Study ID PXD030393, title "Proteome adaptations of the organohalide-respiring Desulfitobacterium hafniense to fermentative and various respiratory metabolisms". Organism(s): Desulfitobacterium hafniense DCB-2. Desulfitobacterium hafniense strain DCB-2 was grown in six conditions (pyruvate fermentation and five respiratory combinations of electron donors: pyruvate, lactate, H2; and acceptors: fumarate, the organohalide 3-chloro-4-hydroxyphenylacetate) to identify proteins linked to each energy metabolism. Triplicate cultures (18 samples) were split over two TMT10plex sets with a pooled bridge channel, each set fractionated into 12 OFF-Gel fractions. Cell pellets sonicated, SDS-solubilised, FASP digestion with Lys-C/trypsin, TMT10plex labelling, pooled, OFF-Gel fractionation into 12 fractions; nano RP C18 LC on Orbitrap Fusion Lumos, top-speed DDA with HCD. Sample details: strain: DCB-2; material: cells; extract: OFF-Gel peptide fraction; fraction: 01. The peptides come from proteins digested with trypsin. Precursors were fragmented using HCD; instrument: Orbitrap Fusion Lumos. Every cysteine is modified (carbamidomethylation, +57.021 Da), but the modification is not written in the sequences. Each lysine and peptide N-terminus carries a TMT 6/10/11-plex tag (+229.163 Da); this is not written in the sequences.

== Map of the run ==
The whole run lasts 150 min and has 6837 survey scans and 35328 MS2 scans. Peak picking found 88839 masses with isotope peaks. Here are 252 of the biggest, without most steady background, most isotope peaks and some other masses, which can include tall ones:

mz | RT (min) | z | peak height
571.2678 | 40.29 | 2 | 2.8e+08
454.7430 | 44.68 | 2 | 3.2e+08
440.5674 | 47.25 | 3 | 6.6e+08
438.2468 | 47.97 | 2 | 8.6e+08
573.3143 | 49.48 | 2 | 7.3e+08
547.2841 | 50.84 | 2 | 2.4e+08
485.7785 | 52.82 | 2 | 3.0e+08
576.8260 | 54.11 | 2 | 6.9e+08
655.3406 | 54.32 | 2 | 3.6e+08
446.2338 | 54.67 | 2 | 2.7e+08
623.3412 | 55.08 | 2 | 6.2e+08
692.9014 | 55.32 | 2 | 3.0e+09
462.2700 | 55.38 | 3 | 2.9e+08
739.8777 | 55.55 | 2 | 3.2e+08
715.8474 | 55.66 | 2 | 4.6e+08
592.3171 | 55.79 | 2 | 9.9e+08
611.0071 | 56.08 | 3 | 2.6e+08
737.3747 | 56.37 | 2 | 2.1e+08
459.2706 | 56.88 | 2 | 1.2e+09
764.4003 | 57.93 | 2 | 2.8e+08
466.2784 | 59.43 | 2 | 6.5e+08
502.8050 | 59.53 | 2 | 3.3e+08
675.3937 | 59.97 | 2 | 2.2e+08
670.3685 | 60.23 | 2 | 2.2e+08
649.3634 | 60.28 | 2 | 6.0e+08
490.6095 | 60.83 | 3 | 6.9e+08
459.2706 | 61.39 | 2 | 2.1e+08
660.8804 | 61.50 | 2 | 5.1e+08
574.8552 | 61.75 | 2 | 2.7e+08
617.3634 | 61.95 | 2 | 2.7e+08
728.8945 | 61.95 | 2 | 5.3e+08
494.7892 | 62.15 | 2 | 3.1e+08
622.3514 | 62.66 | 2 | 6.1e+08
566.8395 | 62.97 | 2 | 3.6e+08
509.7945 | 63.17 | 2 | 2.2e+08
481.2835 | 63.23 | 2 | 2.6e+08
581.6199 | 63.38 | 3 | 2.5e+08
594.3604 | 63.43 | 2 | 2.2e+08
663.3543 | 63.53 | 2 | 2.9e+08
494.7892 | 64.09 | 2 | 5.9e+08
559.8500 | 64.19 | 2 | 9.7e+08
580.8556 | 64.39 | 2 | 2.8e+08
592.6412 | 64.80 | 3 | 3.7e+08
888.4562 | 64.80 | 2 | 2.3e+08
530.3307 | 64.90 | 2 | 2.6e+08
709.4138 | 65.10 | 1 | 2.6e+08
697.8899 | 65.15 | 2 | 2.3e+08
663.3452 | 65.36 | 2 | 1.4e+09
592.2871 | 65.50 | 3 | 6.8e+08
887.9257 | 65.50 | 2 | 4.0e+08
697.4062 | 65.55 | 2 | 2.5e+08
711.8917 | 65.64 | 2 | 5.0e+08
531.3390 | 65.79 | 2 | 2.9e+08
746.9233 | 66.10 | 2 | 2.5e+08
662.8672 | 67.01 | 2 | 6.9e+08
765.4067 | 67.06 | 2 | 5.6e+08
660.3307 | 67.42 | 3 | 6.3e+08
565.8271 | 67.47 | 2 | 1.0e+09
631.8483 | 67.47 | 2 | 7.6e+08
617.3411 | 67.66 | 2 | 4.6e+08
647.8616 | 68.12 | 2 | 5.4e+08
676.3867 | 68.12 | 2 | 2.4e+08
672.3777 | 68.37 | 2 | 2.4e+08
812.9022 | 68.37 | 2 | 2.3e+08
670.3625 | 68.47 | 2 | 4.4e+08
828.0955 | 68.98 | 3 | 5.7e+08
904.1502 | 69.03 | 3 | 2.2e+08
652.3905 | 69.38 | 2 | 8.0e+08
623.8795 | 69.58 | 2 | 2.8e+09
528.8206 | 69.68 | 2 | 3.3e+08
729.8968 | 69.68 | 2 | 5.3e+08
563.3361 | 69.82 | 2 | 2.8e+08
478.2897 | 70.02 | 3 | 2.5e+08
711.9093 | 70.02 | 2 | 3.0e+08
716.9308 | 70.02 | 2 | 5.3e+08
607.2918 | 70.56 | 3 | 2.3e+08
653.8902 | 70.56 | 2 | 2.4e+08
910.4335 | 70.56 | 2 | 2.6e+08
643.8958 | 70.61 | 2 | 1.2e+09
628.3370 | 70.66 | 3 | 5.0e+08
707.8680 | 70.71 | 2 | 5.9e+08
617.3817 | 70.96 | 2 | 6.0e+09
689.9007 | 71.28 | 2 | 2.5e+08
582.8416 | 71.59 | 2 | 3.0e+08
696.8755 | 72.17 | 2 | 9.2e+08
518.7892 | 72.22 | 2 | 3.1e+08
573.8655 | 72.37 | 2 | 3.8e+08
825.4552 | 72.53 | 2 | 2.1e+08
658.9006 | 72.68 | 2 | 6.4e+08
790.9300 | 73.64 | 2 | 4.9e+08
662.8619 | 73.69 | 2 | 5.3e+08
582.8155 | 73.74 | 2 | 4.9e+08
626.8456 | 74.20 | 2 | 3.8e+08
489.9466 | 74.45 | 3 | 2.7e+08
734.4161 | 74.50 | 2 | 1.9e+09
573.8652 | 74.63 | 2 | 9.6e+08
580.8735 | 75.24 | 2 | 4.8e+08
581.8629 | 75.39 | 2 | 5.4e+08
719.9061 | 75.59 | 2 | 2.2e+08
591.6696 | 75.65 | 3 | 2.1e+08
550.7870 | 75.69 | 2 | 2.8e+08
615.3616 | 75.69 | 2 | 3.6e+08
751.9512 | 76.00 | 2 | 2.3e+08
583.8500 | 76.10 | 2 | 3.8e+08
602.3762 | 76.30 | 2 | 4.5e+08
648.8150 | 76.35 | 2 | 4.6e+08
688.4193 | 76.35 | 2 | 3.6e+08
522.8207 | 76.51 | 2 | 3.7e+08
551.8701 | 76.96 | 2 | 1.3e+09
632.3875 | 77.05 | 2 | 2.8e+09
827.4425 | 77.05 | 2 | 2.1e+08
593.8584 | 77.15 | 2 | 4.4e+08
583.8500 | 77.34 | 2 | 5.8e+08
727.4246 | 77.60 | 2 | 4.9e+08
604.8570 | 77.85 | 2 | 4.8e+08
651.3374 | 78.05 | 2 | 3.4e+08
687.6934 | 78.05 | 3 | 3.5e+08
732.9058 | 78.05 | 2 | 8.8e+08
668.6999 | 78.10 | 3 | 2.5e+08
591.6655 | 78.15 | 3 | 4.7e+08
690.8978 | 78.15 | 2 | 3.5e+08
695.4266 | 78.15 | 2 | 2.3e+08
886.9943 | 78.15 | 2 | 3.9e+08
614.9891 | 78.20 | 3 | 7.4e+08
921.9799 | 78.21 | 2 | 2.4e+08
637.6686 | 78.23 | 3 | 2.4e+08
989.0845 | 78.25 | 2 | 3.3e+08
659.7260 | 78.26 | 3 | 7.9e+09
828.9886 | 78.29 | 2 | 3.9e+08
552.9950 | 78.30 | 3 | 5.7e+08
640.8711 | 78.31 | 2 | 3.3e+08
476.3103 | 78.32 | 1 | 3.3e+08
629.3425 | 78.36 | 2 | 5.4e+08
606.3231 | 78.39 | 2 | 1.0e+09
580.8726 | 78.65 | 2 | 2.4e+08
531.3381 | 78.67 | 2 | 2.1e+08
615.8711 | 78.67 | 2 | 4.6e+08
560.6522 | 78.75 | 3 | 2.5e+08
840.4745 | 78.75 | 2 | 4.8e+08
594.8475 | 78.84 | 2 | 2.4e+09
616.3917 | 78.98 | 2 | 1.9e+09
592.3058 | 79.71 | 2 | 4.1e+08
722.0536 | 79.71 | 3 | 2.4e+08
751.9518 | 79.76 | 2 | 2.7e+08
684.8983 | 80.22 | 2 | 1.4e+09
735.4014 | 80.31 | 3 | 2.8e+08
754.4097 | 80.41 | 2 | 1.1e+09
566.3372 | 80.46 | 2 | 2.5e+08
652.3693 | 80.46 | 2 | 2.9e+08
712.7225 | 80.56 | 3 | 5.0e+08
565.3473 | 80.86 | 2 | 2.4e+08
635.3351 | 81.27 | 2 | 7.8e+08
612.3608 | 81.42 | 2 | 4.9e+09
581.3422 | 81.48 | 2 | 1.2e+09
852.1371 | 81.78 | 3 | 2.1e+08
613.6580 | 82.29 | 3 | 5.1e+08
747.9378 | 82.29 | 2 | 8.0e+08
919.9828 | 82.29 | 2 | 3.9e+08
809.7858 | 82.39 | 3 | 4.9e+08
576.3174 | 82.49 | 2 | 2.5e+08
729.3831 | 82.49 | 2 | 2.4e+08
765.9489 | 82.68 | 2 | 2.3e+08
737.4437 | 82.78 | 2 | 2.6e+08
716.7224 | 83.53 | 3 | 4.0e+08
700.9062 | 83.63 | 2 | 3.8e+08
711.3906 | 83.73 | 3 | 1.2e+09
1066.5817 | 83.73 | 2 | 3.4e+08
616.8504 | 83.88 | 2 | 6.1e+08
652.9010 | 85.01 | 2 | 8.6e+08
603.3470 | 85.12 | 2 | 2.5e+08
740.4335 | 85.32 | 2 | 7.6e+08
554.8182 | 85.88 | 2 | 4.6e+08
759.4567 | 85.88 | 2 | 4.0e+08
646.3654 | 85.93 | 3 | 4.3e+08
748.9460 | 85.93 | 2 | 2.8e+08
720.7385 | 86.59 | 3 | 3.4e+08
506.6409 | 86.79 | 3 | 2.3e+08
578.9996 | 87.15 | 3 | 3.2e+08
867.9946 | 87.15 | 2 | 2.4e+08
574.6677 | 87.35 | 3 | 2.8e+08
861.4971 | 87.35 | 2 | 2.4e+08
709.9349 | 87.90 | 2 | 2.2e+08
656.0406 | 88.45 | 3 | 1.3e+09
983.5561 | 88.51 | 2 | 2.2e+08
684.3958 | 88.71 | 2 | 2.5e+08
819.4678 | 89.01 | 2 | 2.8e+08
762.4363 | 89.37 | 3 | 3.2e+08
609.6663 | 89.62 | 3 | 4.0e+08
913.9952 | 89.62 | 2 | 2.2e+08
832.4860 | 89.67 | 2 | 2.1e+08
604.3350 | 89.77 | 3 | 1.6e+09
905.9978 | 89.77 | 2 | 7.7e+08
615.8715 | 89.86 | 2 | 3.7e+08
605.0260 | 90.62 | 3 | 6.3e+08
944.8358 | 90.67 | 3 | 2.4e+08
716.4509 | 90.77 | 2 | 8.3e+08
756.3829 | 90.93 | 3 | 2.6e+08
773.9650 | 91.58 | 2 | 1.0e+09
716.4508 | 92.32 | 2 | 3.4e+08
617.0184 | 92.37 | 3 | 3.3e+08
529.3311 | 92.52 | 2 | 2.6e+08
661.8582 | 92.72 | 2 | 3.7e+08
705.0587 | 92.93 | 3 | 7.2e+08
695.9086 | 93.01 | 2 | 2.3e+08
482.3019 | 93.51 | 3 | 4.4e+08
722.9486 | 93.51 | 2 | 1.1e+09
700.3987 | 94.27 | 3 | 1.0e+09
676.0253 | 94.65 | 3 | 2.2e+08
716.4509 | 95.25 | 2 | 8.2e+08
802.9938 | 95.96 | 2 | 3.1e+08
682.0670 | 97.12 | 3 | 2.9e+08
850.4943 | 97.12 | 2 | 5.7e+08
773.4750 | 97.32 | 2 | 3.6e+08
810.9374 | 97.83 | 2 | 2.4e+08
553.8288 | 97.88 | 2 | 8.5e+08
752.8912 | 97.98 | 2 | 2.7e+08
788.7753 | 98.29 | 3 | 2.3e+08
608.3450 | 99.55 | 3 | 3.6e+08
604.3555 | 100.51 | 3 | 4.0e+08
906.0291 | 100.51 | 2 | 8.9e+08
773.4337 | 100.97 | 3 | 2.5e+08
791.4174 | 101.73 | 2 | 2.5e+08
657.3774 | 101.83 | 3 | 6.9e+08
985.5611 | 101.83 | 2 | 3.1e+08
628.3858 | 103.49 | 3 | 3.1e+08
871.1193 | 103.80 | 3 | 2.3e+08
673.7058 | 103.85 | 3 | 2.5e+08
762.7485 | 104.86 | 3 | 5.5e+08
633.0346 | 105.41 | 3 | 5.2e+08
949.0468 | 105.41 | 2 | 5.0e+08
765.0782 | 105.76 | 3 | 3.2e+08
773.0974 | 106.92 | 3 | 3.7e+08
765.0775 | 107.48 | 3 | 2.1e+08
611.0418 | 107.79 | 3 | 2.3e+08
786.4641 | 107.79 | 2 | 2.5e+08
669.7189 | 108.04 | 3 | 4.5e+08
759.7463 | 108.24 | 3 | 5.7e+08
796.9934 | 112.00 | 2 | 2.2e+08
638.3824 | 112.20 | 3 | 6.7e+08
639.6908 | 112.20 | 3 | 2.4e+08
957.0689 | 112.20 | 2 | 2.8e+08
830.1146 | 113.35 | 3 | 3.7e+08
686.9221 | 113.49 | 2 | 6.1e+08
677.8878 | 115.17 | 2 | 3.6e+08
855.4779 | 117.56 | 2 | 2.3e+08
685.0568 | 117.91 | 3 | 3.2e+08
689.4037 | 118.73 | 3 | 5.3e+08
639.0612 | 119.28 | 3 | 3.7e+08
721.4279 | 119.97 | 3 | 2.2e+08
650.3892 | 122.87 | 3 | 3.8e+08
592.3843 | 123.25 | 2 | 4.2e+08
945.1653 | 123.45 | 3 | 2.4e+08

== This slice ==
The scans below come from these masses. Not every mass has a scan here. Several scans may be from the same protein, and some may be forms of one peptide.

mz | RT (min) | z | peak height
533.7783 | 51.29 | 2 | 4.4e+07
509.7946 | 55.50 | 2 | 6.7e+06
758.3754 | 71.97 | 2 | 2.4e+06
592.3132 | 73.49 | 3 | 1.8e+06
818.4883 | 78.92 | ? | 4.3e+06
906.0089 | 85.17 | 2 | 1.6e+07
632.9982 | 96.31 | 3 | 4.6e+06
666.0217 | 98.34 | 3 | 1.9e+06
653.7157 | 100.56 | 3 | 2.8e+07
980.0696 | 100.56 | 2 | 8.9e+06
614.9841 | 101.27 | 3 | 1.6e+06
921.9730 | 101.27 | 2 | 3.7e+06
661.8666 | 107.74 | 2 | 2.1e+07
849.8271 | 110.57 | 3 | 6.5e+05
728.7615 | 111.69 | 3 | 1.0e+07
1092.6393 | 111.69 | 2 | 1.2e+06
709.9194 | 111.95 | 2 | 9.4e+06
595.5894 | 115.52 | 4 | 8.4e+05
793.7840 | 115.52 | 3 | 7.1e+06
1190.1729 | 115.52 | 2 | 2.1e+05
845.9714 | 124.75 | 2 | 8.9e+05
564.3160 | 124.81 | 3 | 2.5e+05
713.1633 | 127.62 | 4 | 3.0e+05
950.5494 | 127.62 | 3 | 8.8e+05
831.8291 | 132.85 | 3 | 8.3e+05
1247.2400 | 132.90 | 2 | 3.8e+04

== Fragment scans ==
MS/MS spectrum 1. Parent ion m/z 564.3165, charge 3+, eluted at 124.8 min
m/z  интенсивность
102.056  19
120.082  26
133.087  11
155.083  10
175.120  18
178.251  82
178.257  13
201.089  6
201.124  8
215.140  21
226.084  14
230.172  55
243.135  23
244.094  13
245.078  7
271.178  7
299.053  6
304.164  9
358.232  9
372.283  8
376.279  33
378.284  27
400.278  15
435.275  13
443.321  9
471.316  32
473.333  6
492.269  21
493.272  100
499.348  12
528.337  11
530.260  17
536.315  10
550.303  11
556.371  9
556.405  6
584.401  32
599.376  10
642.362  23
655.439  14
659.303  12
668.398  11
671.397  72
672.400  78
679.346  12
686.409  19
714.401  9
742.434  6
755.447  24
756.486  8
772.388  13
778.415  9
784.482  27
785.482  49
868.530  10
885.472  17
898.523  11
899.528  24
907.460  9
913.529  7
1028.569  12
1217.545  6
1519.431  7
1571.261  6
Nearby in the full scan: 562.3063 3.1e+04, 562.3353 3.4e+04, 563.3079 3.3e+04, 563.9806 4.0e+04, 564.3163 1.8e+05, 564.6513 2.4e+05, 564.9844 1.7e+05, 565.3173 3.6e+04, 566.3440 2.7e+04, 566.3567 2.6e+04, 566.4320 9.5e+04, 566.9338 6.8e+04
Best candidate: AGLLAEEVEDFLR
Chance of being right: 99%
Annotation: immonium E (102.056), immonium F (120.082), y1 (175.120), cleaved tag (230.172), y2-NH3 (271.178), b2 (358.232), y3 (435.275), a3 (443.321), b3 (471.316), y4 (550.303), a4 (556.405), b4 (584.401), b5 (655.439), y5 (679.346), a6 (756.486), y6 (778.415), b6 (784.482), y7 (907.460), b7 (913.529)

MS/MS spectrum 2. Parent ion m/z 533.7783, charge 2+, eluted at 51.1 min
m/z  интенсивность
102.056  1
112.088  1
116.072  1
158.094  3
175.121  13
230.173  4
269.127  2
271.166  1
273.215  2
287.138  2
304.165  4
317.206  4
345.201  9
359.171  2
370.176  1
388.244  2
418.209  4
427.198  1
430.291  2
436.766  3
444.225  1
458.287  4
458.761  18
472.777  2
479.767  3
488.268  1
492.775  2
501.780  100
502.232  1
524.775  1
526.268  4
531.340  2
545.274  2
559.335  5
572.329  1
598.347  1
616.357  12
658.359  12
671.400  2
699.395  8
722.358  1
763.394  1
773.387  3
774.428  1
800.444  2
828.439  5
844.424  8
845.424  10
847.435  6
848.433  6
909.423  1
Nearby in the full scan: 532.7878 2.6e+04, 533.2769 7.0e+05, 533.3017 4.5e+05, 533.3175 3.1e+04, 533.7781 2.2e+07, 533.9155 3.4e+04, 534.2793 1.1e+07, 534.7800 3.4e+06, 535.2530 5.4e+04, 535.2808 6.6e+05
Best candidate: DLTGM(ox)ER
Chance of being right: 99%
Annotation: immonium E (102.056), immonium R-NH3 (112.088), y1-NH3 (158.094), y1 (175.121), cleaved tag (230.173), y2-NH3 (287.138), y2 (304.165), a1 (317.206), b1 (345.201), a2 (430.291), y4-CH4SO (444.225), b2 (458.287), parent-CH4SO^2 (501.780), parent-H2O^2 (524.775), a3 (531.340), y5-CH4SO (545.274), b3 (559.335), b4-H2O (598.347), b4 (616.357), y6-CH4SO (658.359), b5-CH4SO (699.395), y6 (722.358), b5 (763.394), b6-CH4SO (828.439)

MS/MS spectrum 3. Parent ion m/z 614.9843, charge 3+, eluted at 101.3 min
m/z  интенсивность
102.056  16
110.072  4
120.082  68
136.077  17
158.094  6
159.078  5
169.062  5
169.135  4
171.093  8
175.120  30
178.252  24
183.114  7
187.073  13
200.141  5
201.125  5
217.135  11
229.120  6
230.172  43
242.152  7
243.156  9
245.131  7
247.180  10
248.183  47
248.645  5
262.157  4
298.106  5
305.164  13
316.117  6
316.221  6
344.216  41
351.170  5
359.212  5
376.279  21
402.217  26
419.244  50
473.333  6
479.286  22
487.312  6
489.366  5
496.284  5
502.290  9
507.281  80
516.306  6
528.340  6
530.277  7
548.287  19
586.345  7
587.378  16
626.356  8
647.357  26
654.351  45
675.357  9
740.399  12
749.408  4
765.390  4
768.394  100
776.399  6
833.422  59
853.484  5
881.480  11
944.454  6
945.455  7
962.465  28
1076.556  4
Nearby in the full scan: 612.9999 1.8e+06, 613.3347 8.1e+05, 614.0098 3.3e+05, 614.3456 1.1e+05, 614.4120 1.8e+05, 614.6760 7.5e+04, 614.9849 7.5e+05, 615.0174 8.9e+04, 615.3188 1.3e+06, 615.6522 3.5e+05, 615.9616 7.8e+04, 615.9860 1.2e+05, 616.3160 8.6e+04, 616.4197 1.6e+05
Best candidate: NYFNIEGEVEPFR
Chance of being right: 99%
Annotation: immonium E (102.056), immonium F (120.082), immonium Y (136.077), y1-NH3 (158.094), EG-CO internal (159.078), EG-H2O internal (169.062), y1 (175.120), EG internal (187.073), EV-CO internal (201.125), PF-CO internal (217.135), EV internal (229.120), cleaved tag (230.172), PF internal (245.131), EGE-H2O internal (298.106), y2-NH3 (305.164), EGE internal (316.117), a1 (316.221), b1 (344.216), y3-NH3 (402.217), y3 (419.244), a2 (479.286), b2 (507.281), y4-H2O (530.277), y4 (548.287), a3 (626.356), y5 (647.357), b3 (654.351), a4 (740.399), b4 (768.394), y6 (776.399), y7 (833.422), a5 (853.484), b5 (881.480), y8-H2O (944.454), y8-H2O isotope (945.455), y8 (962.465)

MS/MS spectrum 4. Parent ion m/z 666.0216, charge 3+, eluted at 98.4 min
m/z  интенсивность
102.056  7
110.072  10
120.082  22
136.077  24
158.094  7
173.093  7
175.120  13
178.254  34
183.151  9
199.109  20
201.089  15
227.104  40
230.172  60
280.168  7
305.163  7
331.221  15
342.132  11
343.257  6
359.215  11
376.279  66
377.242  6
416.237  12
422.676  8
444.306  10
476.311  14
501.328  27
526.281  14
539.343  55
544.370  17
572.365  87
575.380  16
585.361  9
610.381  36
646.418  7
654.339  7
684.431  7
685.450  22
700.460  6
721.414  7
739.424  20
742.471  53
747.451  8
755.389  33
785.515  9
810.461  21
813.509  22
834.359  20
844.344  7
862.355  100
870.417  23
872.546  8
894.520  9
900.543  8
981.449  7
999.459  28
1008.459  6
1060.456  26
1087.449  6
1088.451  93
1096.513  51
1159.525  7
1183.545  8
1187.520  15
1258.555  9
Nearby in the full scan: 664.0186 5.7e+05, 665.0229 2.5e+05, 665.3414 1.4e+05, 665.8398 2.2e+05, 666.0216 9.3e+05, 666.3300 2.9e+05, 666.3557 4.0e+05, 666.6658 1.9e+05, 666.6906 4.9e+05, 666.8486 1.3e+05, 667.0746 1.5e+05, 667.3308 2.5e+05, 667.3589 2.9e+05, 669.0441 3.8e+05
Best candidate: TIGALGASPEDTQGFFR
Chance of being right: 99%
Annotation: immonium E (102.056), immonium F (120.082), y1-NH3 (158.094), y1 (175.120), cleaved tag (230.172), y2-NH3 (305.163), b1 (331.221), PED internal (342.132), b2 (444.306), b3 (501.328), y4 (526.281), a4 (544.370), b4 (572.365), y5 (654.339), b5 (685.450), b6 (742.471), y6 (755.389), a7 (785.515), b7 (813.509), y7 (870.417), a8 (872.546), b8 (900.543), y8-H2O (981.449), y8 (999.459), y9 (1096.513), y10 (1183.545)

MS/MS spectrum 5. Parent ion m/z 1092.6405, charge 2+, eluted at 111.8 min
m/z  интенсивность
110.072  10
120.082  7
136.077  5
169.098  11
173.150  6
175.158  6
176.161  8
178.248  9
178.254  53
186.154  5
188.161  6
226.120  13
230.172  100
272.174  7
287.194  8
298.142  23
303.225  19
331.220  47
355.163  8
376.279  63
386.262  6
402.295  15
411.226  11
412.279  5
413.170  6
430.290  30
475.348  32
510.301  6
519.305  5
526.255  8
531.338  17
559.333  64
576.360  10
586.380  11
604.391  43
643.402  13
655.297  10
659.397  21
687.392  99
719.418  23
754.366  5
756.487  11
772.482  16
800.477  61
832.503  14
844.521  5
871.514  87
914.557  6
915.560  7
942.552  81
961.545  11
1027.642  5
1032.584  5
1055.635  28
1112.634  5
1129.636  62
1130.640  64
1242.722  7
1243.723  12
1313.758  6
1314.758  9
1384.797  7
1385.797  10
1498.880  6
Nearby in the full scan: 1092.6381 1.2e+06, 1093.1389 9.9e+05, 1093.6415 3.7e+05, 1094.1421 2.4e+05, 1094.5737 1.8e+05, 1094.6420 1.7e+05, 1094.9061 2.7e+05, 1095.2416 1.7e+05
Best candidate: TVEQLAALPAEIDEVK
Chance of being right: 99%
Annotation: PA internal (169.098), cleaved tag (230.172), PAE internal (298.142), a1 (303.225), b1 (331.220), y1 (376.279), a2 (402.295), LPAE internal (411.226), b2-H2O (412.279), b2 (430.290), y2 (475.348), PAEID internal (526.255), a3 (531.338), b3 (559.333), y3-H2O (586.380), y3 (604.391), PAEIDE internal (655.297), a4 (659.397), b4 (687.392), y4 (719.418), a5 (772.482), b5 (800.477), y5 (832.503), b6 (871.514), a7 (914.557), a7 isotope (915.560), b7 (942.552), y6 (961.545), a8 (1027.642), y7 (1032.584), b8 (1055.635), y8 (1129.636), y8 isotope (1130.640), y9 (1242.722), y10 (1313.758), y10 isotope (1314.758), y11 (1384.797), y11 isotope (1385.797)

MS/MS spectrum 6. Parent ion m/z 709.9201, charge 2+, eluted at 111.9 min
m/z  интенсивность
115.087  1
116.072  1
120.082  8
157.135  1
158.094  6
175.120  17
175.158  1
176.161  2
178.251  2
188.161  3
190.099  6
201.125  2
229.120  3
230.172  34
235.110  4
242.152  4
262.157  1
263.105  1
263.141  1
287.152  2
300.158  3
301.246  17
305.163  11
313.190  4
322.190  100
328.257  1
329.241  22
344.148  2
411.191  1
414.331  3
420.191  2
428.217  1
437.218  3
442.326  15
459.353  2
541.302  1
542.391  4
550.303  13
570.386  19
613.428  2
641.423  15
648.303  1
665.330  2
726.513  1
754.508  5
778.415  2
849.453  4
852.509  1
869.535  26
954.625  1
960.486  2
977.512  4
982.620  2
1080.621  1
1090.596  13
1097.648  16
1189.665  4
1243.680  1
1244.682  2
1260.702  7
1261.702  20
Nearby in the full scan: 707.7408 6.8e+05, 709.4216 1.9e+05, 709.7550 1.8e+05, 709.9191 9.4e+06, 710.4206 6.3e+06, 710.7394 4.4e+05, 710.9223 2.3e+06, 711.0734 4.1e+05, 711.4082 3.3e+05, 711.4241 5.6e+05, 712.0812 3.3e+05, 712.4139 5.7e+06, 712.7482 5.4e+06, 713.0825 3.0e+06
Best candidate: VLQALDIDFR
Chance of being right: 99%
Annotation: immonium F (120.082), y1-NH3 (158.094), y1 (175.120), LD-CO internal (201.125), LD internal (229.120), cleaved tag (230.172), DF-CO internal (235.110), LQ internal (242.152), DF internal (263.105), ALD internal (300.158), a1 (301.246), y2-NH3 (305.163), LQA internal (313.190), y2 (322.190), b1 (329.241), DID internal (344.148), a2 (414.331), y3-NH3 (420.191), QALD internal (428.217), y3 (437.218), b2 (442.326), a3 (542.391), y4 (550.303), b3 (570.386), a4 (613.428), b4 (641.423), y5-NH3 (648.303), y5 (665.330), a5 (726.513), b5 (754.508), y6 (778.415), y7 (849.453), b6-NH3 (852.509), b6 (869.535), a7 (954.625), y8-NH3 (960.486), y8 (977.512), b7 (982.620), b8-NH3 (1080.621), y9 (1090.596), b8 (1097.648)

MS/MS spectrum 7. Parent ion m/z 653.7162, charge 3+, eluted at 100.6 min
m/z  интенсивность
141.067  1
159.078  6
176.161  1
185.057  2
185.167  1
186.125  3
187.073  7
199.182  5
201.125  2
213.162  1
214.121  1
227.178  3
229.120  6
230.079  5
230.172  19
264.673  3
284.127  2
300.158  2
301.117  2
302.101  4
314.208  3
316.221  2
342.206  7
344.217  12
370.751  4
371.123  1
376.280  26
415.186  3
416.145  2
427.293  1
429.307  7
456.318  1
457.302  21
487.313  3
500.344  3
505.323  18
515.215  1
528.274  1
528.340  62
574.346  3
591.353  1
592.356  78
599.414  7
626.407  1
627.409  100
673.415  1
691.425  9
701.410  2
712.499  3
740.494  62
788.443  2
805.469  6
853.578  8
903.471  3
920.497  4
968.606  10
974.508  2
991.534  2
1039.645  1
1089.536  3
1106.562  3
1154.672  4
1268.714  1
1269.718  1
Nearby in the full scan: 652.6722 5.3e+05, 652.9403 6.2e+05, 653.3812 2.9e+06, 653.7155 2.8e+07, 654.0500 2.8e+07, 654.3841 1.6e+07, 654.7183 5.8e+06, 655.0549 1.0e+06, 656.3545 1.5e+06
Best candidate: NIAVLIDADNVSEK
Chance of being right: 99%
Annotation: DA-CO internal (159.078), VL-CO internal (185.167), NV-CO internal (186.125), DA internal (187.073), LI-CO internal (199.182), ID-CO internal (201.125), VL internal (213.162), NV internal (214.121), LI internal (227.178), ID internal (229.120), DN internal (230.079), cleaved tag (230.172), IDA internal (300.158), ADN internal (301.117), DAD internal (302.101), a1 (316.221), LID internal (342.206), b1 (344.217), y1 (376.280), IDAD internal (415.186), DADN internal (416.145), a2 (429.307), b2 (457.302), y2-H2O (487.313), a3 (500.344), y2 (505.323), b3 (528.340), y3-H2O (574.346), y3 (592.356), a4 (599.414), b4 (627.409), y4-H2O (673.415), y4 (691.425), a5 (712.499), b5 (740.494), y5-NH3 (788.443), y5 (805.469), b6 (853.578), y6-NH3 (903.471), y6 (920.497), b7 (968.606), y7-NH3 (974.508), y7 (991.534), b8 (1039.645), y8-NH3 (1089.536), y8 (1106.562), b9 (1154.672), b10 (1268.714), b10 isotope (1269.718)

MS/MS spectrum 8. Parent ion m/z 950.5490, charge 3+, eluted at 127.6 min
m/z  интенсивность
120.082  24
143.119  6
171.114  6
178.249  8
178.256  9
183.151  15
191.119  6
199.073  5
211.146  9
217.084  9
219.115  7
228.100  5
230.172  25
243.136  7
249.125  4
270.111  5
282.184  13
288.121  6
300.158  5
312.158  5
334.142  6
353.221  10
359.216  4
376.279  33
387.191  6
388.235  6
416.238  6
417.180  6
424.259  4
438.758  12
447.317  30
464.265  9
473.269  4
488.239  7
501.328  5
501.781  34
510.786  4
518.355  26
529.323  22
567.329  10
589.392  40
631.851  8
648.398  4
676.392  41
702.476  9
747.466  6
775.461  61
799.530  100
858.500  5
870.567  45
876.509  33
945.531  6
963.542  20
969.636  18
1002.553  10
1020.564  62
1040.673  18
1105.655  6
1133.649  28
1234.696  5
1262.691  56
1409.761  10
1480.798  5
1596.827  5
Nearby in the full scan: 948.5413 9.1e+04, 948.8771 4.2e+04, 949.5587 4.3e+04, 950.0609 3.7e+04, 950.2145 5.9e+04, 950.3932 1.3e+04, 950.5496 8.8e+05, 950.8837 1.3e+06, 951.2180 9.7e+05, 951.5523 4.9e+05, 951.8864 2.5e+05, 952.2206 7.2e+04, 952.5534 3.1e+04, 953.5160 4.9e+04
Best candidate: EGIFVTSGLEFADTLAVAPIAAAK
Chance of being right: 99%
Annotation: immonium F (120.082), GI-CO internal (143.119), GI internal (171.114), PI-CO internal (183.151), FA-CO internal (191.119), DT-H2O internal (199.073), PI internal (211.146), DT internal (217.084), FA internal (219.115), cleaved tag (230.172), LE internal (243.136), ADT-H2O internal (270.111), API internal (282.184), ADT internal (288.121), GLE internal (300.158), FAD internal (334.142), APIA internal (353.221), b1 (359.216), y1 (376.279), SGLE internal (387.191), b2 (416.238), PIAAA internal (424.259), y2 (447.317), a3 (501.328), y3 (518.355), b3 (529.323), y4 (589.392), a4 (648.398), b4 (676.392), y5 (702.476), a5 (747.466), b5 (775.461), y6 (799.530), b6-H2O (858.500), y7 (870.567), b6 (876.509), b7-H2O (945.531), b7 (963.542), y8 (969.636), b8-H2O (1002.553), b8 (1020.564), y9 (1040.673), a9 (1105.655), b9 (1133.649), a10 (1234.696), b10 (1262.691), b11 (1409.761), b12 (1480.798)

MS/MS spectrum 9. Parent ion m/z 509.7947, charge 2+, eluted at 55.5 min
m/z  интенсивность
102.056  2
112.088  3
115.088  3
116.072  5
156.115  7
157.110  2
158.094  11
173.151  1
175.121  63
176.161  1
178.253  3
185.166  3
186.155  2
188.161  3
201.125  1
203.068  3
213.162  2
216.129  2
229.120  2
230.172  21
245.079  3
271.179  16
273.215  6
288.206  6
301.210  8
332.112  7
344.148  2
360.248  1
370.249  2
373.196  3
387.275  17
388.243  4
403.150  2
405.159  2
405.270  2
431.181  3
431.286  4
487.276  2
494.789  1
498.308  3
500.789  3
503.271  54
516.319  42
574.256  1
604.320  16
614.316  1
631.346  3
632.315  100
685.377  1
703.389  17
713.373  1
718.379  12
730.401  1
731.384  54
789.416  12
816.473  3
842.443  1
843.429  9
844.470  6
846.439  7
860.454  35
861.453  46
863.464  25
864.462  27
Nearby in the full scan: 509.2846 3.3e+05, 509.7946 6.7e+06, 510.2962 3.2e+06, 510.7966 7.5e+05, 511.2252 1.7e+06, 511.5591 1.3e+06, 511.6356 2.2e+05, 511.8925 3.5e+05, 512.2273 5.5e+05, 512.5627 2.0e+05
Best candidate: ASDEVIR
Chance of being right: 99%
Annotation: immonium E (102.056), immonium R-NH3 (112.088), y1-H2O (157.110), y1-NH3 (158.094), y1 (175.121), VI-CO internal (185.166), EV-CO internal (201.125), SD internal (203.068), VI internal (213.162), EV internal (229.120), cleaved tag (230.172), DE internal (245.079), y2-NH3 (271.179), a1 (273.215), y2 (288.206), b1 (301.210), SDE internal (332.112), DEV internal (344.148), a2 (360.248), y3-NH3 (370.249), y3 (387.275), b2 (388.243), SDEV internal (431.181), y4-H2O (498.308), parent-H2O^2 (500.789), b3 (503.271), y4 (516.319), a4 (604.320), y5-NH3 (614.316), y5 (631.346), b4 (632.315), a5 (703.389), b5-H2O (713.373), y6 (718.379), b5 (731.384), a6 (816.473), b6 (844.470)

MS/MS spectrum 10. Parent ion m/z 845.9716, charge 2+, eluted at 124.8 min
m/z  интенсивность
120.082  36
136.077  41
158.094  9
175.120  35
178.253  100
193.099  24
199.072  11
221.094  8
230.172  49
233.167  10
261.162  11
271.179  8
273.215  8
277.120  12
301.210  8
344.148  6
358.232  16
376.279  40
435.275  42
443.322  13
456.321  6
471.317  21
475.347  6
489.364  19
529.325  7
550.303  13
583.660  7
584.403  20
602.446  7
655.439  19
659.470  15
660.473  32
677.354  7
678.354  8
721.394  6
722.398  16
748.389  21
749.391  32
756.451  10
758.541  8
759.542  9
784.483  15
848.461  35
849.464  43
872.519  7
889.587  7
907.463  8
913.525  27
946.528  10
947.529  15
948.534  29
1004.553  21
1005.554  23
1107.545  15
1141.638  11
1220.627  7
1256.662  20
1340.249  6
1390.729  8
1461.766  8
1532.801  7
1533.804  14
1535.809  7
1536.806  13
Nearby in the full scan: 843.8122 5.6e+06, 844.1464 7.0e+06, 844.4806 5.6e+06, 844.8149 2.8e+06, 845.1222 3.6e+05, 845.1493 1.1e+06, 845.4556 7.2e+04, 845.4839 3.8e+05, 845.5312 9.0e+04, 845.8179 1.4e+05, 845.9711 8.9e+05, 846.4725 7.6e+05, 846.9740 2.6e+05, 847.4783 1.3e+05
Same neutral mass as scan 1, in a different charge state and at about the same time. Recurring here: scan 1's b4, b5, b6, b7, y1, y3, y4 and y7.
Best candidate: AGLLAEEVEDFLR
Chance of being right: 99%
Annotation: immonium F (120.082), y1-NH3 (158.094), y1 (175.120), cleaved tag (230.172), y2-NH3 (271.179), a1 (273.215), b1 (301.210), VED internal (344.148), b2 (358.232), y3 (435.275), a3 (443.322), b3 (471.317), y4 (550.303), b4 (584.403), b5 (655.439), b6 (784.483), y7 (907.463), b7 (913.525), y9 (1107.545), b9 (1141.638), y10 (1220.627), b10 (1256.662), y12 (1390.729)

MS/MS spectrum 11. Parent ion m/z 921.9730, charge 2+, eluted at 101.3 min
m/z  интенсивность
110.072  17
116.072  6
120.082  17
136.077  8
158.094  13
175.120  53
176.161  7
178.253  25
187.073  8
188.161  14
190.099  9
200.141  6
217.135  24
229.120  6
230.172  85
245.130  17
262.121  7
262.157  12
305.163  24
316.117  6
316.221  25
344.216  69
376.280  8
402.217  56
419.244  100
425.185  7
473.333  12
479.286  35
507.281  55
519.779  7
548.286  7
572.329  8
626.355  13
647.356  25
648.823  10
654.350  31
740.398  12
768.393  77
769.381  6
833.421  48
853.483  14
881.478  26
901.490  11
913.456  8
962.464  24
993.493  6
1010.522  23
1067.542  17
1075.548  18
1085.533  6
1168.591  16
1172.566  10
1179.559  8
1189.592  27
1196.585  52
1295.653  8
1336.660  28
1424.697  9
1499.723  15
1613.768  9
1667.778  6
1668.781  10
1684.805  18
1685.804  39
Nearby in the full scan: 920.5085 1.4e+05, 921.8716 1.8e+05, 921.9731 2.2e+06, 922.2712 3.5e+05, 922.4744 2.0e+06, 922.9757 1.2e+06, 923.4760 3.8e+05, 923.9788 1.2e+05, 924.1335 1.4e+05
Same neutral mass as scan 3, at another charge and at about the same time. Recurring here: that scan's b4, b5, y1, y3, y4, y5, y7 and y8.
Best candidate: NYFNIEGEVEPFR
Chance of being right: 99%
Annotation: immonium F (120.082), immonium Y (136.077), y1-NH3 (158.094), y1 (175.120), EG internal (187.073), PF-CO internal (217.135), EV internal (229.120), cleaved tag (230.172), PF internal (245.130), FN internal (262.121), y2-NH3 (305.163), EGE internal (316.117), a1 (316.221), b1 (344.216), y3-NH3 (402.217), y3 (419.244), YFN internal (425.185), a2 (479.286), b2 (507.281), y4 (548.286), a3 (626.355), y5 (647.356), b3 (654.350), a4 (740.398), b4 (768.393), y7 (833.421), a5 (853.483), b5 (881.478), parent-NH3^2 (913.456), y8 (962.464), b6-NH3 (993.493), b6 (1010.522), b7 (1067.542), y9 (1075.548), a8 (1168.591), y10-NH3 (1172.566), b8-NH3 (1179.559), y10 (1189.592), b8 (1196.585), b9 (1295.653), y11 (1336.660), b10 (1424.697), y12 (1499.723)

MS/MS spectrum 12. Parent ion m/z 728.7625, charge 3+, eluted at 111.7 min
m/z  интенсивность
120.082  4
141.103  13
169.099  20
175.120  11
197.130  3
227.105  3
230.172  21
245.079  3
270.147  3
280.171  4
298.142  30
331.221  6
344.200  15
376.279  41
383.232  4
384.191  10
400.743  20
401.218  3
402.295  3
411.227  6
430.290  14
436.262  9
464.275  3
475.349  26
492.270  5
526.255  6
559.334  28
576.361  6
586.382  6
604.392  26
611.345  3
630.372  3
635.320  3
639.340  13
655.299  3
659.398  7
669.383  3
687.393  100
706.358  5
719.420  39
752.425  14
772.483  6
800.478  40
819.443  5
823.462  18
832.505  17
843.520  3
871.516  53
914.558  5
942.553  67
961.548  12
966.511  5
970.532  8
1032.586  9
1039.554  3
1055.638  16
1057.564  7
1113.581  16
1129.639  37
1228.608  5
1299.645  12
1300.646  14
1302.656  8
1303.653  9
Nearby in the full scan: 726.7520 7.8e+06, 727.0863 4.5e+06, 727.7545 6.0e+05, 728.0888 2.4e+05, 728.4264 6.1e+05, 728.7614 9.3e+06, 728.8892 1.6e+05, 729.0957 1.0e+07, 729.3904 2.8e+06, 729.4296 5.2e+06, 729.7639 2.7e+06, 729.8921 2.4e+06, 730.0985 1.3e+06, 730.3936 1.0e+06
Same neutral mass as scan 5, in a different charge state and at about the same time. The peaks in common include that scan's y1, y2, y3, y4, y5, y6, y7 and y8.
Best candidate: TVEQLAALPAEIDEVK
Chance of being right: 99%
Annotation: PA-CO internal (141.103), PA internal (169.099), cleaved tag (230.172), DE internal (245.079), PAE internal (298.142), b1 (331.221), y1 (376.279), a2 (402.295), LPAE internal (411.227), b2 (430.290), y2 (475.349), PAEID internal (526.255), b3 (559.334), y3-H2O (586.382), y3 (604.392), PAEIDE internal (655.299), a4 (659.398), b4-H2O (669.383), b4 (687.393), y4 (719.420), a5 (772.483), b5 (800.478), y5 (832.505), a6 (843.520), b6 (871.516), a7 (914.558), b7 (942.553), y6 (961.548), y7 (1032.586), b8 (1055.638), y8 (1129.639)
Another precursor seems to contribute: DFFLAFSPER/2 at m/z 729.39, with y1 (175.120), y3 (401.218), b2 (492.270), y5 (635.320), b3 (639.340), y6 (706.358), b4 (752.425), y7 (819.443), b5 (823.462), y8 (966.511), b6 (970.532), b7 (1057.564), y9 (1113.581)

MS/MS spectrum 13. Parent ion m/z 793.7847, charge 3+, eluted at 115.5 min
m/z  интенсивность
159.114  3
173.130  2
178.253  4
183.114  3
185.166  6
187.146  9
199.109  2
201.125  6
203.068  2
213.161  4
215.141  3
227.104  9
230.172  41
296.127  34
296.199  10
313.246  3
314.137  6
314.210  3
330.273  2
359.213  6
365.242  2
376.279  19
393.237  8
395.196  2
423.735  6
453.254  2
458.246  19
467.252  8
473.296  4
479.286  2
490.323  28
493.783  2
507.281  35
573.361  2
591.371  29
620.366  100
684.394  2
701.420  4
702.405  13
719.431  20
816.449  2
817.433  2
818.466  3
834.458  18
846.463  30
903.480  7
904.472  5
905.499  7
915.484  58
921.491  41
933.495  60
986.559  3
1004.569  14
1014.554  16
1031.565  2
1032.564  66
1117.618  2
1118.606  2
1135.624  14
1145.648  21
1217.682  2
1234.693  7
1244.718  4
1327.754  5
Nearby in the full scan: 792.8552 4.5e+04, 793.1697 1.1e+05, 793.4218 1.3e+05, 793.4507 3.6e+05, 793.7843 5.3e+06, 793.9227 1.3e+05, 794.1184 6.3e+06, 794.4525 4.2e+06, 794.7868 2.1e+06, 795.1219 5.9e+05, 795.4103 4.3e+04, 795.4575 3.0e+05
Best candidate: YNLPESVIVTLSDQTNK
Chance of being right: 99%
Annotation: VT-CO internal (173.130), VT-H2O internal (183.114), VI-CO internal (185.166), TL-CO internal (187.146), PE-CO internal (199.109), VT internal (201.125), SD internal (203.068), VI internal (213.161), TL internal (215.141), PE internal (227.104), cleaved tag (230.172), PES-H2O internal (296.127), IVT-H2O internal (296.199), PES internal (314.137), IVT internal (314.210), a1 (365.242), y1 (376.279), b1 (393.237), y2-NH3 (473.296), a2 (479.286), y2 (490.323), b2 (507.281), y3-H2O (573.361), y3 (591.371), b3 (620.366), y4-H2O (701.420), y4-NH3 (702.405), y4 (719.431), y5-H2O (816.449), y5-NH3 (817.433), a5 (818.466), y5 (834.458), b5 (846.463), y6-H2O (903.480), y6-NH3 (904.472), a6 (905.499), b6-H2O (915.484), y6 (921.491), b6 (933.495), a7 (1004.569), b7-H2O (1014.554), b7 (1032.564), y8-H2O (1117.618), y8-NH3 (1118.606), y8 (1135.624), b8 (1145.648), y9 (1234.693), b9 (1244.718), b10-H2O (1327.754)

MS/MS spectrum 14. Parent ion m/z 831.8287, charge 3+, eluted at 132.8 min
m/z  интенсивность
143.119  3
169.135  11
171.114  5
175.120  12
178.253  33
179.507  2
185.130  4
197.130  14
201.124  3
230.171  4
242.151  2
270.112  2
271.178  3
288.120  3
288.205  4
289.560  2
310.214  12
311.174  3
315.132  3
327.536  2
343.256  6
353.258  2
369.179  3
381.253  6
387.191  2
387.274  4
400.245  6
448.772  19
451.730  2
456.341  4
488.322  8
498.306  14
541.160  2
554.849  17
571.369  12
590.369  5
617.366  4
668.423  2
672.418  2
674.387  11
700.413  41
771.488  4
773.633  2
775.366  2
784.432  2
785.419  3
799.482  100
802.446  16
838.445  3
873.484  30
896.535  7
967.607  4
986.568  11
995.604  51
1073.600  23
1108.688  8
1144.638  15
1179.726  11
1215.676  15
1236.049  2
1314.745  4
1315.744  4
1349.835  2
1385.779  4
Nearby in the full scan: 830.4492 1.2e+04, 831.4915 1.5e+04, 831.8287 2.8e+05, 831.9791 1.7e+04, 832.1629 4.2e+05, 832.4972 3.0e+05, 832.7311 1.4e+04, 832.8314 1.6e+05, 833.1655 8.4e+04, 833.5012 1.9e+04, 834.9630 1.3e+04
Best candidate: LIDEVPVLAVAASLAQGETVIR
Chance of being right: 99%
Annotation: AV-CO internal (143.119), VP-CO internal (169.135), AV internal (171.114), y1 (175.120), LA internal (185.130), VP internal (197.130), SL internal (201.124), cleaved tag (230.171), AVA internal (242.151), GET-H2O internal (270.112), y2-NH3 (271.178), GET internal (288.120), y2 (288.205), PVL internal (310.214), QGE internal (315.132), b1 (343.256), PVLA internal (381.253), GETV internal (387.191), y3 (387.274), b2 (456.341), y4 (488.322), b3 (571.369), y5 (617.366), a4 (672.418), y6 (674.387), b4 (700.413), a5 (771.488), y7-H2O (784.432), y7-NH3 (785.419), b5 (799.482), y7 (802.446), y8 (873.484), b6 (896.535), a7 (967.607), y9 (986.568), b7 (995.604), y10 (1073.600), b8 (1108.688), y11 (1144.638), b9 (1179.726), y12 (1215.676), y13 (1314.745), y13 isotope (1315.744), b11 (1349.835), y14 (1385.779)

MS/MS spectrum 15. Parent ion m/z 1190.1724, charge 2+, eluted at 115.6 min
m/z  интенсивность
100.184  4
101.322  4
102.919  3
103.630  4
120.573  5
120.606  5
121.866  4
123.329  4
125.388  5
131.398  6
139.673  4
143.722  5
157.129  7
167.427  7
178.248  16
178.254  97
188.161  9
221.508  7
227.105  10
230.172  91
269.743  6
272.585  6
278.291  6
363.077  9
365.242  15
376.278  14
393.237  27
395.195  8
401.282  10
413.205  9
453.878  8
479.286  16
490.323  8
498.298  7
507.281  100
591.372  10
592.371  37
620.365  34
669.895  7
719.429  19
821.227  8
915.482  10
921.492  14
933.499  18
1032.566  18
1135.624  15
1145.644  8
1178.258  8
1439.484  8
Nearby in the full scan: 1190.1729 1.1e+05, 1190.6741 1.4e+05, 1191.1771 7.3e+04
The same neutral mass as scan 13, at another charge and at about the same time. Shared peaks include that scan's b7, b8, y1, y2, y3, y4, y6 and y8.
Best candidate: YNLPESVIVTLSDQTNK
Chance of being right: 99%
Annotation: PE internal (227.105), cleaved tag (230.172), a1 (365.242), y1 (376.278), b1 (393.237), PESV internal (413.205), a2 (479.286), y2 (490.323), b2 (507.281), y3 (591.372), a3 (592.371), b3 (620.365), y4 (719.429), b6-H2O (915.482), y6 (921.492), b6 (933.499), b7 (1032.566), y8 (1135.624), b8 (1145.644)

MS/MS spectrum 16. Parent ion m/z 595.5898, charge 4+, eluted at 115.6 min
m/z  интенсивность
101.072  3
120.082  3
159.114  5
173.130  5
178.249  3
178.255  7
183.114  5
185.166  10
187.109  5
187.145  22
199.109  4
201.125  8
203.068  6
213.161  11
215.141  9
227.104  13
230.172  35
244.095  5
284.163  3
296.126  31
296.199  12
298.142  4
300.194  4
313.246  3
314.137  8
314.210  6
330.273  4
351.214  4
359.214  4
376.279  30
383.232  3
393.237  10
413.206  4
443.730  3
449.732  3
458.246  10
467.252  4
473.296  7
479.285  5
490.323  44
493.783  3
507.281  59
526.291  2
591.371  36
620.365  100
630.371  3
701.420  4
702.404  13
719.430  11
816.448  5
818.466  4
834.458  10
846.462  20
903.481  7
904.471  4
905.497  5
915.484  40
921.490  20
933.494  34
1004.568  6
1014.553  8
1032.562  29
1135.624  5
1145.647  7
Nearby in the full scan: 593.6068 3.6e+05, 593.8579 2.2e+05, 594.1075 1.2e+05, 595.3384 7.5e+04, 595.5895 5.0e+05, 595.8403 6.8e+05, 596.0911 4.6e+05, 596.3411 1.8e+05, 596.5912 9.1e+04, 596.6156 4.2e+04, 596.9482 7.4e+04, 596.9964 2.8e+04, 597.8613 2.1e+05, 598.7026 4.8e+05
The same neutral mass as scan 15, at another charge and at about the same time. The peaks in common include scan 15's b7, b8, y1, y2, y3, y4, y6 and y8.
Best candidate: YNLPESVIVTLSDQTNK
Chance of being right: 99%
Annotation: immonium Q (101.072), SV-CO internal (159.114), VT-CO internal (173.130), VT-H2O internal (183.114), VI-CO internal (185.166), SV internal (187.109), TL-CO internal (187.145), PE-CO internal (199.109), VT internal (201.125), SD internal (203.068), VI internal (213.161), TL internal (215.141), PE internal (227.104), cleaved tag (230.172), DQ internal (244.095), PES-H2O internal (296.126), IVT-H2O internal (296.199), SVI internal (300.194), PES internal (314.137), IVT internal (314.210), y4-H2O^2 (351.214), y1 (376.279), b1 (393.237), PESV internal (413.206), y2-NH3 (473.296), a2 (479.285), y2 (490.323), b2 (507.281), PESVI internal (526.291), y3 (591.371), b3 (620.365), y4-H2O (701.420), y4-NH3 (702.404), y4 (719.430), y5-H2O (816.448), a5 (818.466), y5 (834.458), b5 (846.462), y6-H2O (903.481), y6-NH3 (904.471), a6 (905.497), b6-H2O (915.484), y6 (921.490), b6 (933.494), a7 (1004.568), b7-H2O (1014.553), b7 (1032.562), y8 (1135.624), b8 (1145.647)

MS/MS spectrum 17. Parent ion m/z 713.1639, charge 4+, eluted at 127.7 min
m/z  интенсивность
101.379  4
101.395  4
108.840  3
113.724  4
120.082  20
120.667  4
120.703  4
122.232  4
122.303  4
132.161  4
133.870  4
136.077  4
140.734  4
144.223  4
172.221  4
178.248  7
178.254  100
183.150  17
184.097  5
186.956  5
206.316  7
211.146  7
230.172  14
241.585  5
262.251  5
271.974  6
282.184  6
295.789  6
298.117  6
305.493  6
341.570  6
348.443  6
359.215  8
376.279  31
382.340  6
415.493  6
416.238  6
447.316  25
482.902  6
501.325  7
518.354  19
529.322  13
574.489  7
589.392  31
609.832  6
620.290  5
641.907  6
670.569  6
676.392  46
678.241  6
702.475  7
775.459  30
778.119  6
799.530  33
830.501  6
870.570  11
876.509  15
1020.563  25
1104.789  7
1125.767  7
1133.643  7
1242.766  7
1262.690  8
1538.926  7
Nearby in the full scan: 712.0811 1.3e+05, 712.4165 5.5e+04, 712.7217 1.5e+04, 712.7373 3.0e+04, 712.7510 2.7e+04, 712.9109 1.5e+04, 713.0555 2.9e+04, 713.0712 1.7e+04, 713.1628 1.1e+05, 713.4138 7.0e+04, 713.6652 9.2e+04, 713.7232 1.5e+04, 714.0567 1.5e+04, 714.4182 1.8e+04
Same neutral mass as scan 8, at another charge and at about the same time. The peaks in common include that scan's b10, y1, y2, y3, y4, y5, y6 and y7.
Best candidate: EGIFVTSGLEFADTLAVAPIAAAK
Chance of being right: 99%
Annotation: immonium F (120.082), PI-CO internal (183.150), PI internal (211.146), cleaved tag (230.172), API internal (282.184), b1 (359.215), y1 (376.279), b2 (416.238), y2 (447.316), a3 (501.325), y3 (518.354), b3 (529.322), y4 (589.392), b4 (676.392), y5 (702.475), b5 (775.459), y6 (799.530), y7 (870.570), b6 (876.509), b8 (1020.563), b9 (1133.643), b10 (1262.690)

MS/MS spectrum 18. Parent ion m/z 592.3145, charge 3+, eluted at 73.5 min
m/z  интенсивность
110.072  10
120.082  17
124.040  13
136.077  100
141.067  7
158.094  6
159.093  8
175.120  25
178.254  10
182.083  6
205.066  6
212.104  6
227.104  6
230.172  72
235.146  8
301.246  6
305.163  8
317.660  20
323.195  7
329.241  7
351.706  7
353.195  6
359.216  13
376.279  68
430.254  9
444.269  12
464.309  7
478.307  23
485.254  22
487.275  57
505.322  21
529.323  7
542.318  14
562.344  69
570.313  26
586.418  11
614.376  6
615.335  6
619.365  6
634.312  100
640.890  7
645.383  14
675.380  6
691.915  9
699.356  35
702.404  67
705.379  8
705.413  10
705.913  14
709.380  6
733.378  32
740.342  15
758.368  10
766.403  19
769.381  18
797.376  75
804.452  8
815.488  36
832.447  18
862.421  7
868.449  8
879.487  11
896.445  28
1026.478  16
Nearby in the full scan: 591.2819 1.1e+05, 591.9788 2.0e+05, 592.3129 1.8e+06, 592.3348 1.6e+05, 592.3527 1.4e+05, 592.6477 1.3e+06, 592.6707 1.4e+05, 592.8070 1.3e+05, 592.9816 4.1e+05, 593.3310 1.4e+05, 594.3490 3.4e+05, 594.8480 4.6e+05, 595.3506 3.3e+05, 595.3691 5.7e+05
Best candidate: EAGM(ox)YVIGM(ox)GEK
Chance of being right: 99%
Annotation: immonium Y (136.077), GM(ox) internal (205.066), cleaved tag (230.172), b1 (359.216), y1 (376.279), b2 (430.254), b3 (487.275), y2 (505.322), y3 (562.344), b4-CH4SO (570.313), b4 (634.312), y4-CH4SO (645.383), y5-CH4SO (702.404), y4 (709.380), b5-CH4SO (733.378), y5 (766.403), a5 (769.381), b5 (797.376), y6-CH4SO (815.488), b6-CH4SO (832.447), a6 (868.449), y6 (879.487), b6 (896.445)

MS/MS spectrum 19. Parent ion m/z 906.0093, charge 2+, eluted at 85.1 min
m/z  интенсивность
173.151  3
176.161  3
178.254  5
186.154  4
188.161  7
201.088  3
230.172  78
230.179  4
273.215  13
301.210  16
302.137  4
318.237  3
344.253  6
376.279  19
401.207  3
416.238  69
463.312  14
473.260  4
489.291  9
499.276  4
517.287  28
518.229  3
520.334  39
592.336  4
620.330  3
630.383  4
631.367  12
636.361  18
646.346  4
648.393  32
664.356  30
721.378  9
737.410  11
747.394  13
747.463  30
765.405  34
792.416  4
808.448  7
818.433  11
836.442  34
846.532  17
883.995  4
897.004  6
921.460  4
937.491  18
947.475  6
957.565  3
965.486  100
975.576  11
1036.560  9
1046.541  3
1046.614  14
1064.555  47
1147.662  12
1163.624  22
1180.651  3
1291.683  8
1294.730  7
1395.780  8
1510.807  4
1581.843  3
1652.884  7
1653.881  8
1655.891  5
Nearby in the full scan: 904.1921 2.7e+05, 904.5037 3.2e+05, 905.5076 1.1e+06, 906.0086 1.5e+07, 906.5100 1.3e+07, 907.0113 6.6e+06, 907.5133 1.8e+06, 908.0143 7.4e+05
Best candidate: ADTFTAEVVQGSK
Chance of being right: 99%
Annotation: AE internal (201.088), cleaved tag (230.172), a1 (273.215), b1 (301.210), TAE internal (302.137), y1 (376.279), TAEV internal (401.207), b2 (416.238), y2 (463.312), a3 (489.291), b3-H2O (499.276), b3 (517.287), y3 (520.334), y4-H2O (630.383), y4-NH3 (631.367), a4 (636.361), b4-H2O (646.346), y4 (648.393), b4 (664.356), a5 (737.410), b5-H2O (747.394), y5 (747.463), b5 (765.405), a6 (808.448), b6-H2O (818.433), b6 (836.442), y6 (846.532), parent-H2O^2 (897.004), a7 (937.491), b7-H2O (947.475), y7-H2O (957.565), b7 (965.486), y7 (975.576), a8 (1036.560), b8-H2O (1046.541), y8 (1046.614), b8 (1064.555), y9 (1147.662), b9 (1163.624), b10 (1291.683), y10 (1294.730), y11 (1395.780), y12 (1510.807)

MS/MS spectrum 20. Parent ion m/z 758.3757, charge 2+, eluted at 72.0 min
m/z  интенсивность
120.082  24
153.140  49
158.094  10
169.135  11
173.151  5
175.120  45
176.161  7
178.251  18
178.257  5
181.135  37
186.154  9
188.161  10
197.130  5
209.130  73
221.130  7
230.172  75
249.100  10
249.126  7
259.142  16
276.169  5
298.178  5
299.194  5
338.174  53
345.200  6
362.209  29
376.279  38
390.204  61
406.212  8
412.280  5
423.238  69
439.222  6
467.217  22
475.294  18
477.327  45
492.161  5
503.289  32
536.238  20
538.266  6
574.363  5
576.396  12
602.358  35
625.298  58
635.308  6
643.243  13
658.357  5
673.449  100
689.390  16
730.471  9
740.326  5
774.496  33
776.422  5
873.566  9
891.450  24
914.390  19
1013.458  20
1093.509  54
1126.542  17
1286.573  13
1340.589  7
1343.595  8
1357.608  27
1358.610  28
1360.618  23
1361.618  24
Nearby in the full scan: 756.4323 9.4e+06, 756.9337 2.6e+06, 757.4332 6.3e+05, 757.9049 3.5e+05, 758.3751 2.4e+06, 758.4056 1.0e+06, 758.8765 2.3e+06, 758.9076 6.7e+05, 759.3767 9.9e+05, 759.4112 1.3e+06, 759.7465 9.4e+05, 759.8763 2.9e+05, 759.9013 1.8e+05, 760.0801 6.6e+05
Best candidate: CIVSSDSDFTR
Chance of being right: 99%
Annotation: immonium F (120.082), y1-NH3 (158.094), y1 (175.120), FT-CO internal (221.130), cleaved tag (230.172), FT internal (249.126), y2-NH3 (259.142), y2 (276.169), a1 (362.209), b1 (390.204), y3-NH3 (406.212), y3 (423.238), a2 (475.294), b2 (503.289), y4 (538.266), a3 (574.363), b3 (602.358), y5 (625.298), b4 (689.390), y6 (740.326), b5 (776.422), b6 (891.450), y8 (914.390), y9 (1013.458), b8 (1093.509), y10 (1126.542)

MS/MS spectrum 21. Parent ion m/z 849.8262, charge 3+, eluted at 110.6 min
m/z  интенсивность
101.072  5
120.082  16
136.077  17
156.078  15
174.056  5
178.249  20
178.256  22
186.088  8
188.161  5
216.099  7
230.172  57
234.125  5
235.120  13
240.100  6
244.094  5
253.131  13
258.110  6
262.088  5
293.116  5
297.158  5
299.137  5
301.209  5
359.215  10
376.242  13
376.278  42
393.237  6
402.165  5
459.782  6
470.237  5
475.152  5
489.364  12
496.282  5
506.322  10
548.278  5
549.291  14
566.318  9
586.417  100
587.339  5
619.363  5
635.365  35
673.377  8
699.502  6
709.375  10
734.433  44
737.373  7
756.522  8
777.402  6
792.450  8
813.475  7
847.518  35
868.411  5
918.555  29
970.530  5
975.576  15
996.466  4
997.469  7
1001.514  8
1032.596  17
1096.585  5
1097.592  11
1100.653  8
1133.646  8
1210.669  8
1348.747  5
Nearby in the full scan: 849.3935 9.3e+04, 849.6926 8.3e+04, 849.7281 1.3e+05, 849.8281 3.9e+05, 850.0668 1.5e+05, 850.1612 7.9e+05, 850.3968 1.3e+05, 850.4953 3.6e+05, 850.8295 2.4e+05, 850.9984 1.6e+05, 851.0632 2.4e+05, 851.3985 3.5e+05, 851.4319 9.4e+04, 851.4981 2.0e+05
Best candidate: YLEVLAGGTTNVSEQGIPLK
Chance of being right: 99%
Annotation: immonium Q (101.072), immonium Y (136.077), QG internal (186.088), TN internal (216.099), cleaved tag (230.172), EQ-H2O internal (240.100), EQ internal (258.110), y1 (376.278), b1 (393.237), SEQG internal (402.165), y2 (489.364), b2 (506.322), y3 (586.417), b3 (635.365), y4 (699.502), b4 (734.433), y5 (756.522), b5 (847.518), b6 (918.555), b7 (975.576), b8 (1032.596), y8 (1100.653), b9 (1133.646), b11 (1348.747)

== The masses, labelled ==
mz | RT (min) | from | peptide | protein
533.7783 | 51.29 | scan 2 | DLTGM(ox)ER | Ig domain protein (B8FWI4)
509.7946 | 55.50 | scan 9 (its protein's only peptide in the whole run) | ASDEVIR | Diguanylate cyclase (B8FWQ0) (rests on one peptide)
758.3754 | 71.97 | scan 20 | CIVSSDSDFTR | HTH OST-type domain-containing protein (B8FW66)
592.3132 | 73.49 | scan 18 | EAGM(ox)YVIGM(ox)GEK | HTH OST-type domain-containing protein (B8FW66)
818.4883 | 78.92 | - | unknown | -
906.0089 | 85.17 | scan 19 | ADTFTAEVVQGSK | Ig domain protein (B8FWI4)
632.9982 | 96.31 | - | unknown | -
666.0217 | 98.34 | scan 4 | TIGALGASPEDTQGFFR | Pyridoxal phosphate homeostasis protein (B8FT41)
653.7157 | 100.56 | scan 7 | NIAVLIDADNVSEK | HTH OST-type domain-containing protein (B8FW66)
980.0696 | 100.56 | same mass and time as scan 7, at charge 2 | NIAVLIDADNVSEK | HTH OST-type domain-containing protein (B8FW66)
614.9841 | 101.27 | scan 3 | NYFNIEGEVEPFR | Uroporphyrinogen-III decarboxylase-like protein (B8FW54)
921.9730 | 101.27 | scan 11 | NYFNIEGEVEPFR | Uroporphyrinogen-III decarboxylase-like protein (B8FW54)
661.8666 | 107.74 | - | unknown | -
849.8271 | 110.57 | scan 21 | YLEVLAGGTTNVSEQGIPLK | HTH OST-type domain-containing protein (B8FW66)
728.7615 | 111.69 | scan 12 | TVEQLAALPAEIDEVK | Ig domain protein (B8FWI4)
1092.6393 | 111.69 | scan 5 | TVEQLAALPAEIDEVK | Ig domain protein (B8FWI4)
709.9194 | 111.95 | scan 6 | VLQALDIDFR | Uroporphyrinogen-III decarboxylase-like protein (B8FW54)
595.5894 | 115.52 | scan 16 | YNLPESVIVTLSDQTNK | Ig domain protein (B8FWI4)
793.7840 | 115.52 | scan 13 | YNLPESVIVTLSDQTNK | Ig domain protein (B8FWI4)
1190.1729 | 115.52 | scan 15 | YNLPESVIVTLSDQTNK | Ig domain protein (B8FWI4)
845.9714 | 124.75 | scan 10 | AGLLAEEVEDFLR | Pyridoxal phosphate homeostasis protein (B8FT41)
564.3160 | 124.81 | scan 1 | AGLLAEEVEDFLR | Pyridoxal phosphate homeostasis protein (B8FT41)
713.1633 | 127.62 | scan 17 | EGIFVTSGLEFADTLAVAPIAAAK | Ig domain protein (B8FWI4)
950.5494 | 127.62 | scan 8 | EGIFVTSGLEFADTLAVAPIAAAK | Ig domain protein (B8FWI4)
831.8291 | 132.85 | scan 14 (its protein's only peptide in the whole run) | LIDEVPVLAVAASLAQGETVIR | aroA (rests on one peptide)
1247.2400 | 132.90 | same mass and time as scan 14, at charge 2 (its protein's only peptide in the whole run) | LIDEVPVLAVAASLAQGETVIR | aroA (rests on one peptide)

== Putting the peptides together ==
- Scans 1, 4 and 10: 2 peptides of Pyridoxal phosphate homeostasis protein (Dhaf_4047, B8FT41). These scans cover residues 133-145 and 160-176 of its 233 residues.
- Scans 2, 5, 8, 12, 13, 15, 16, 17 and 19: 5 peptides of Ig domain protein (Dhaf_4481, B8FWI4). These scans cover residues 154-177, 315-330, 403-432 and 522-528 of its 637 residues.
- Scans 3, 6 and 11: 2 peptides of Uroporphyrinogen-III decarboxylase-like protein (Dhaf_2640, B8FW54). These scans cover residues 40-52 and 64-73 of its 376 residues.
- Scans 7, 18, 20 and 21: 4 peptides of HTH OST-type domain-containing protein (Dhaf_2652, B8FW66). These scans cover residues 6-19, 96-106, 113-124 and 139-158 of its 253 residues.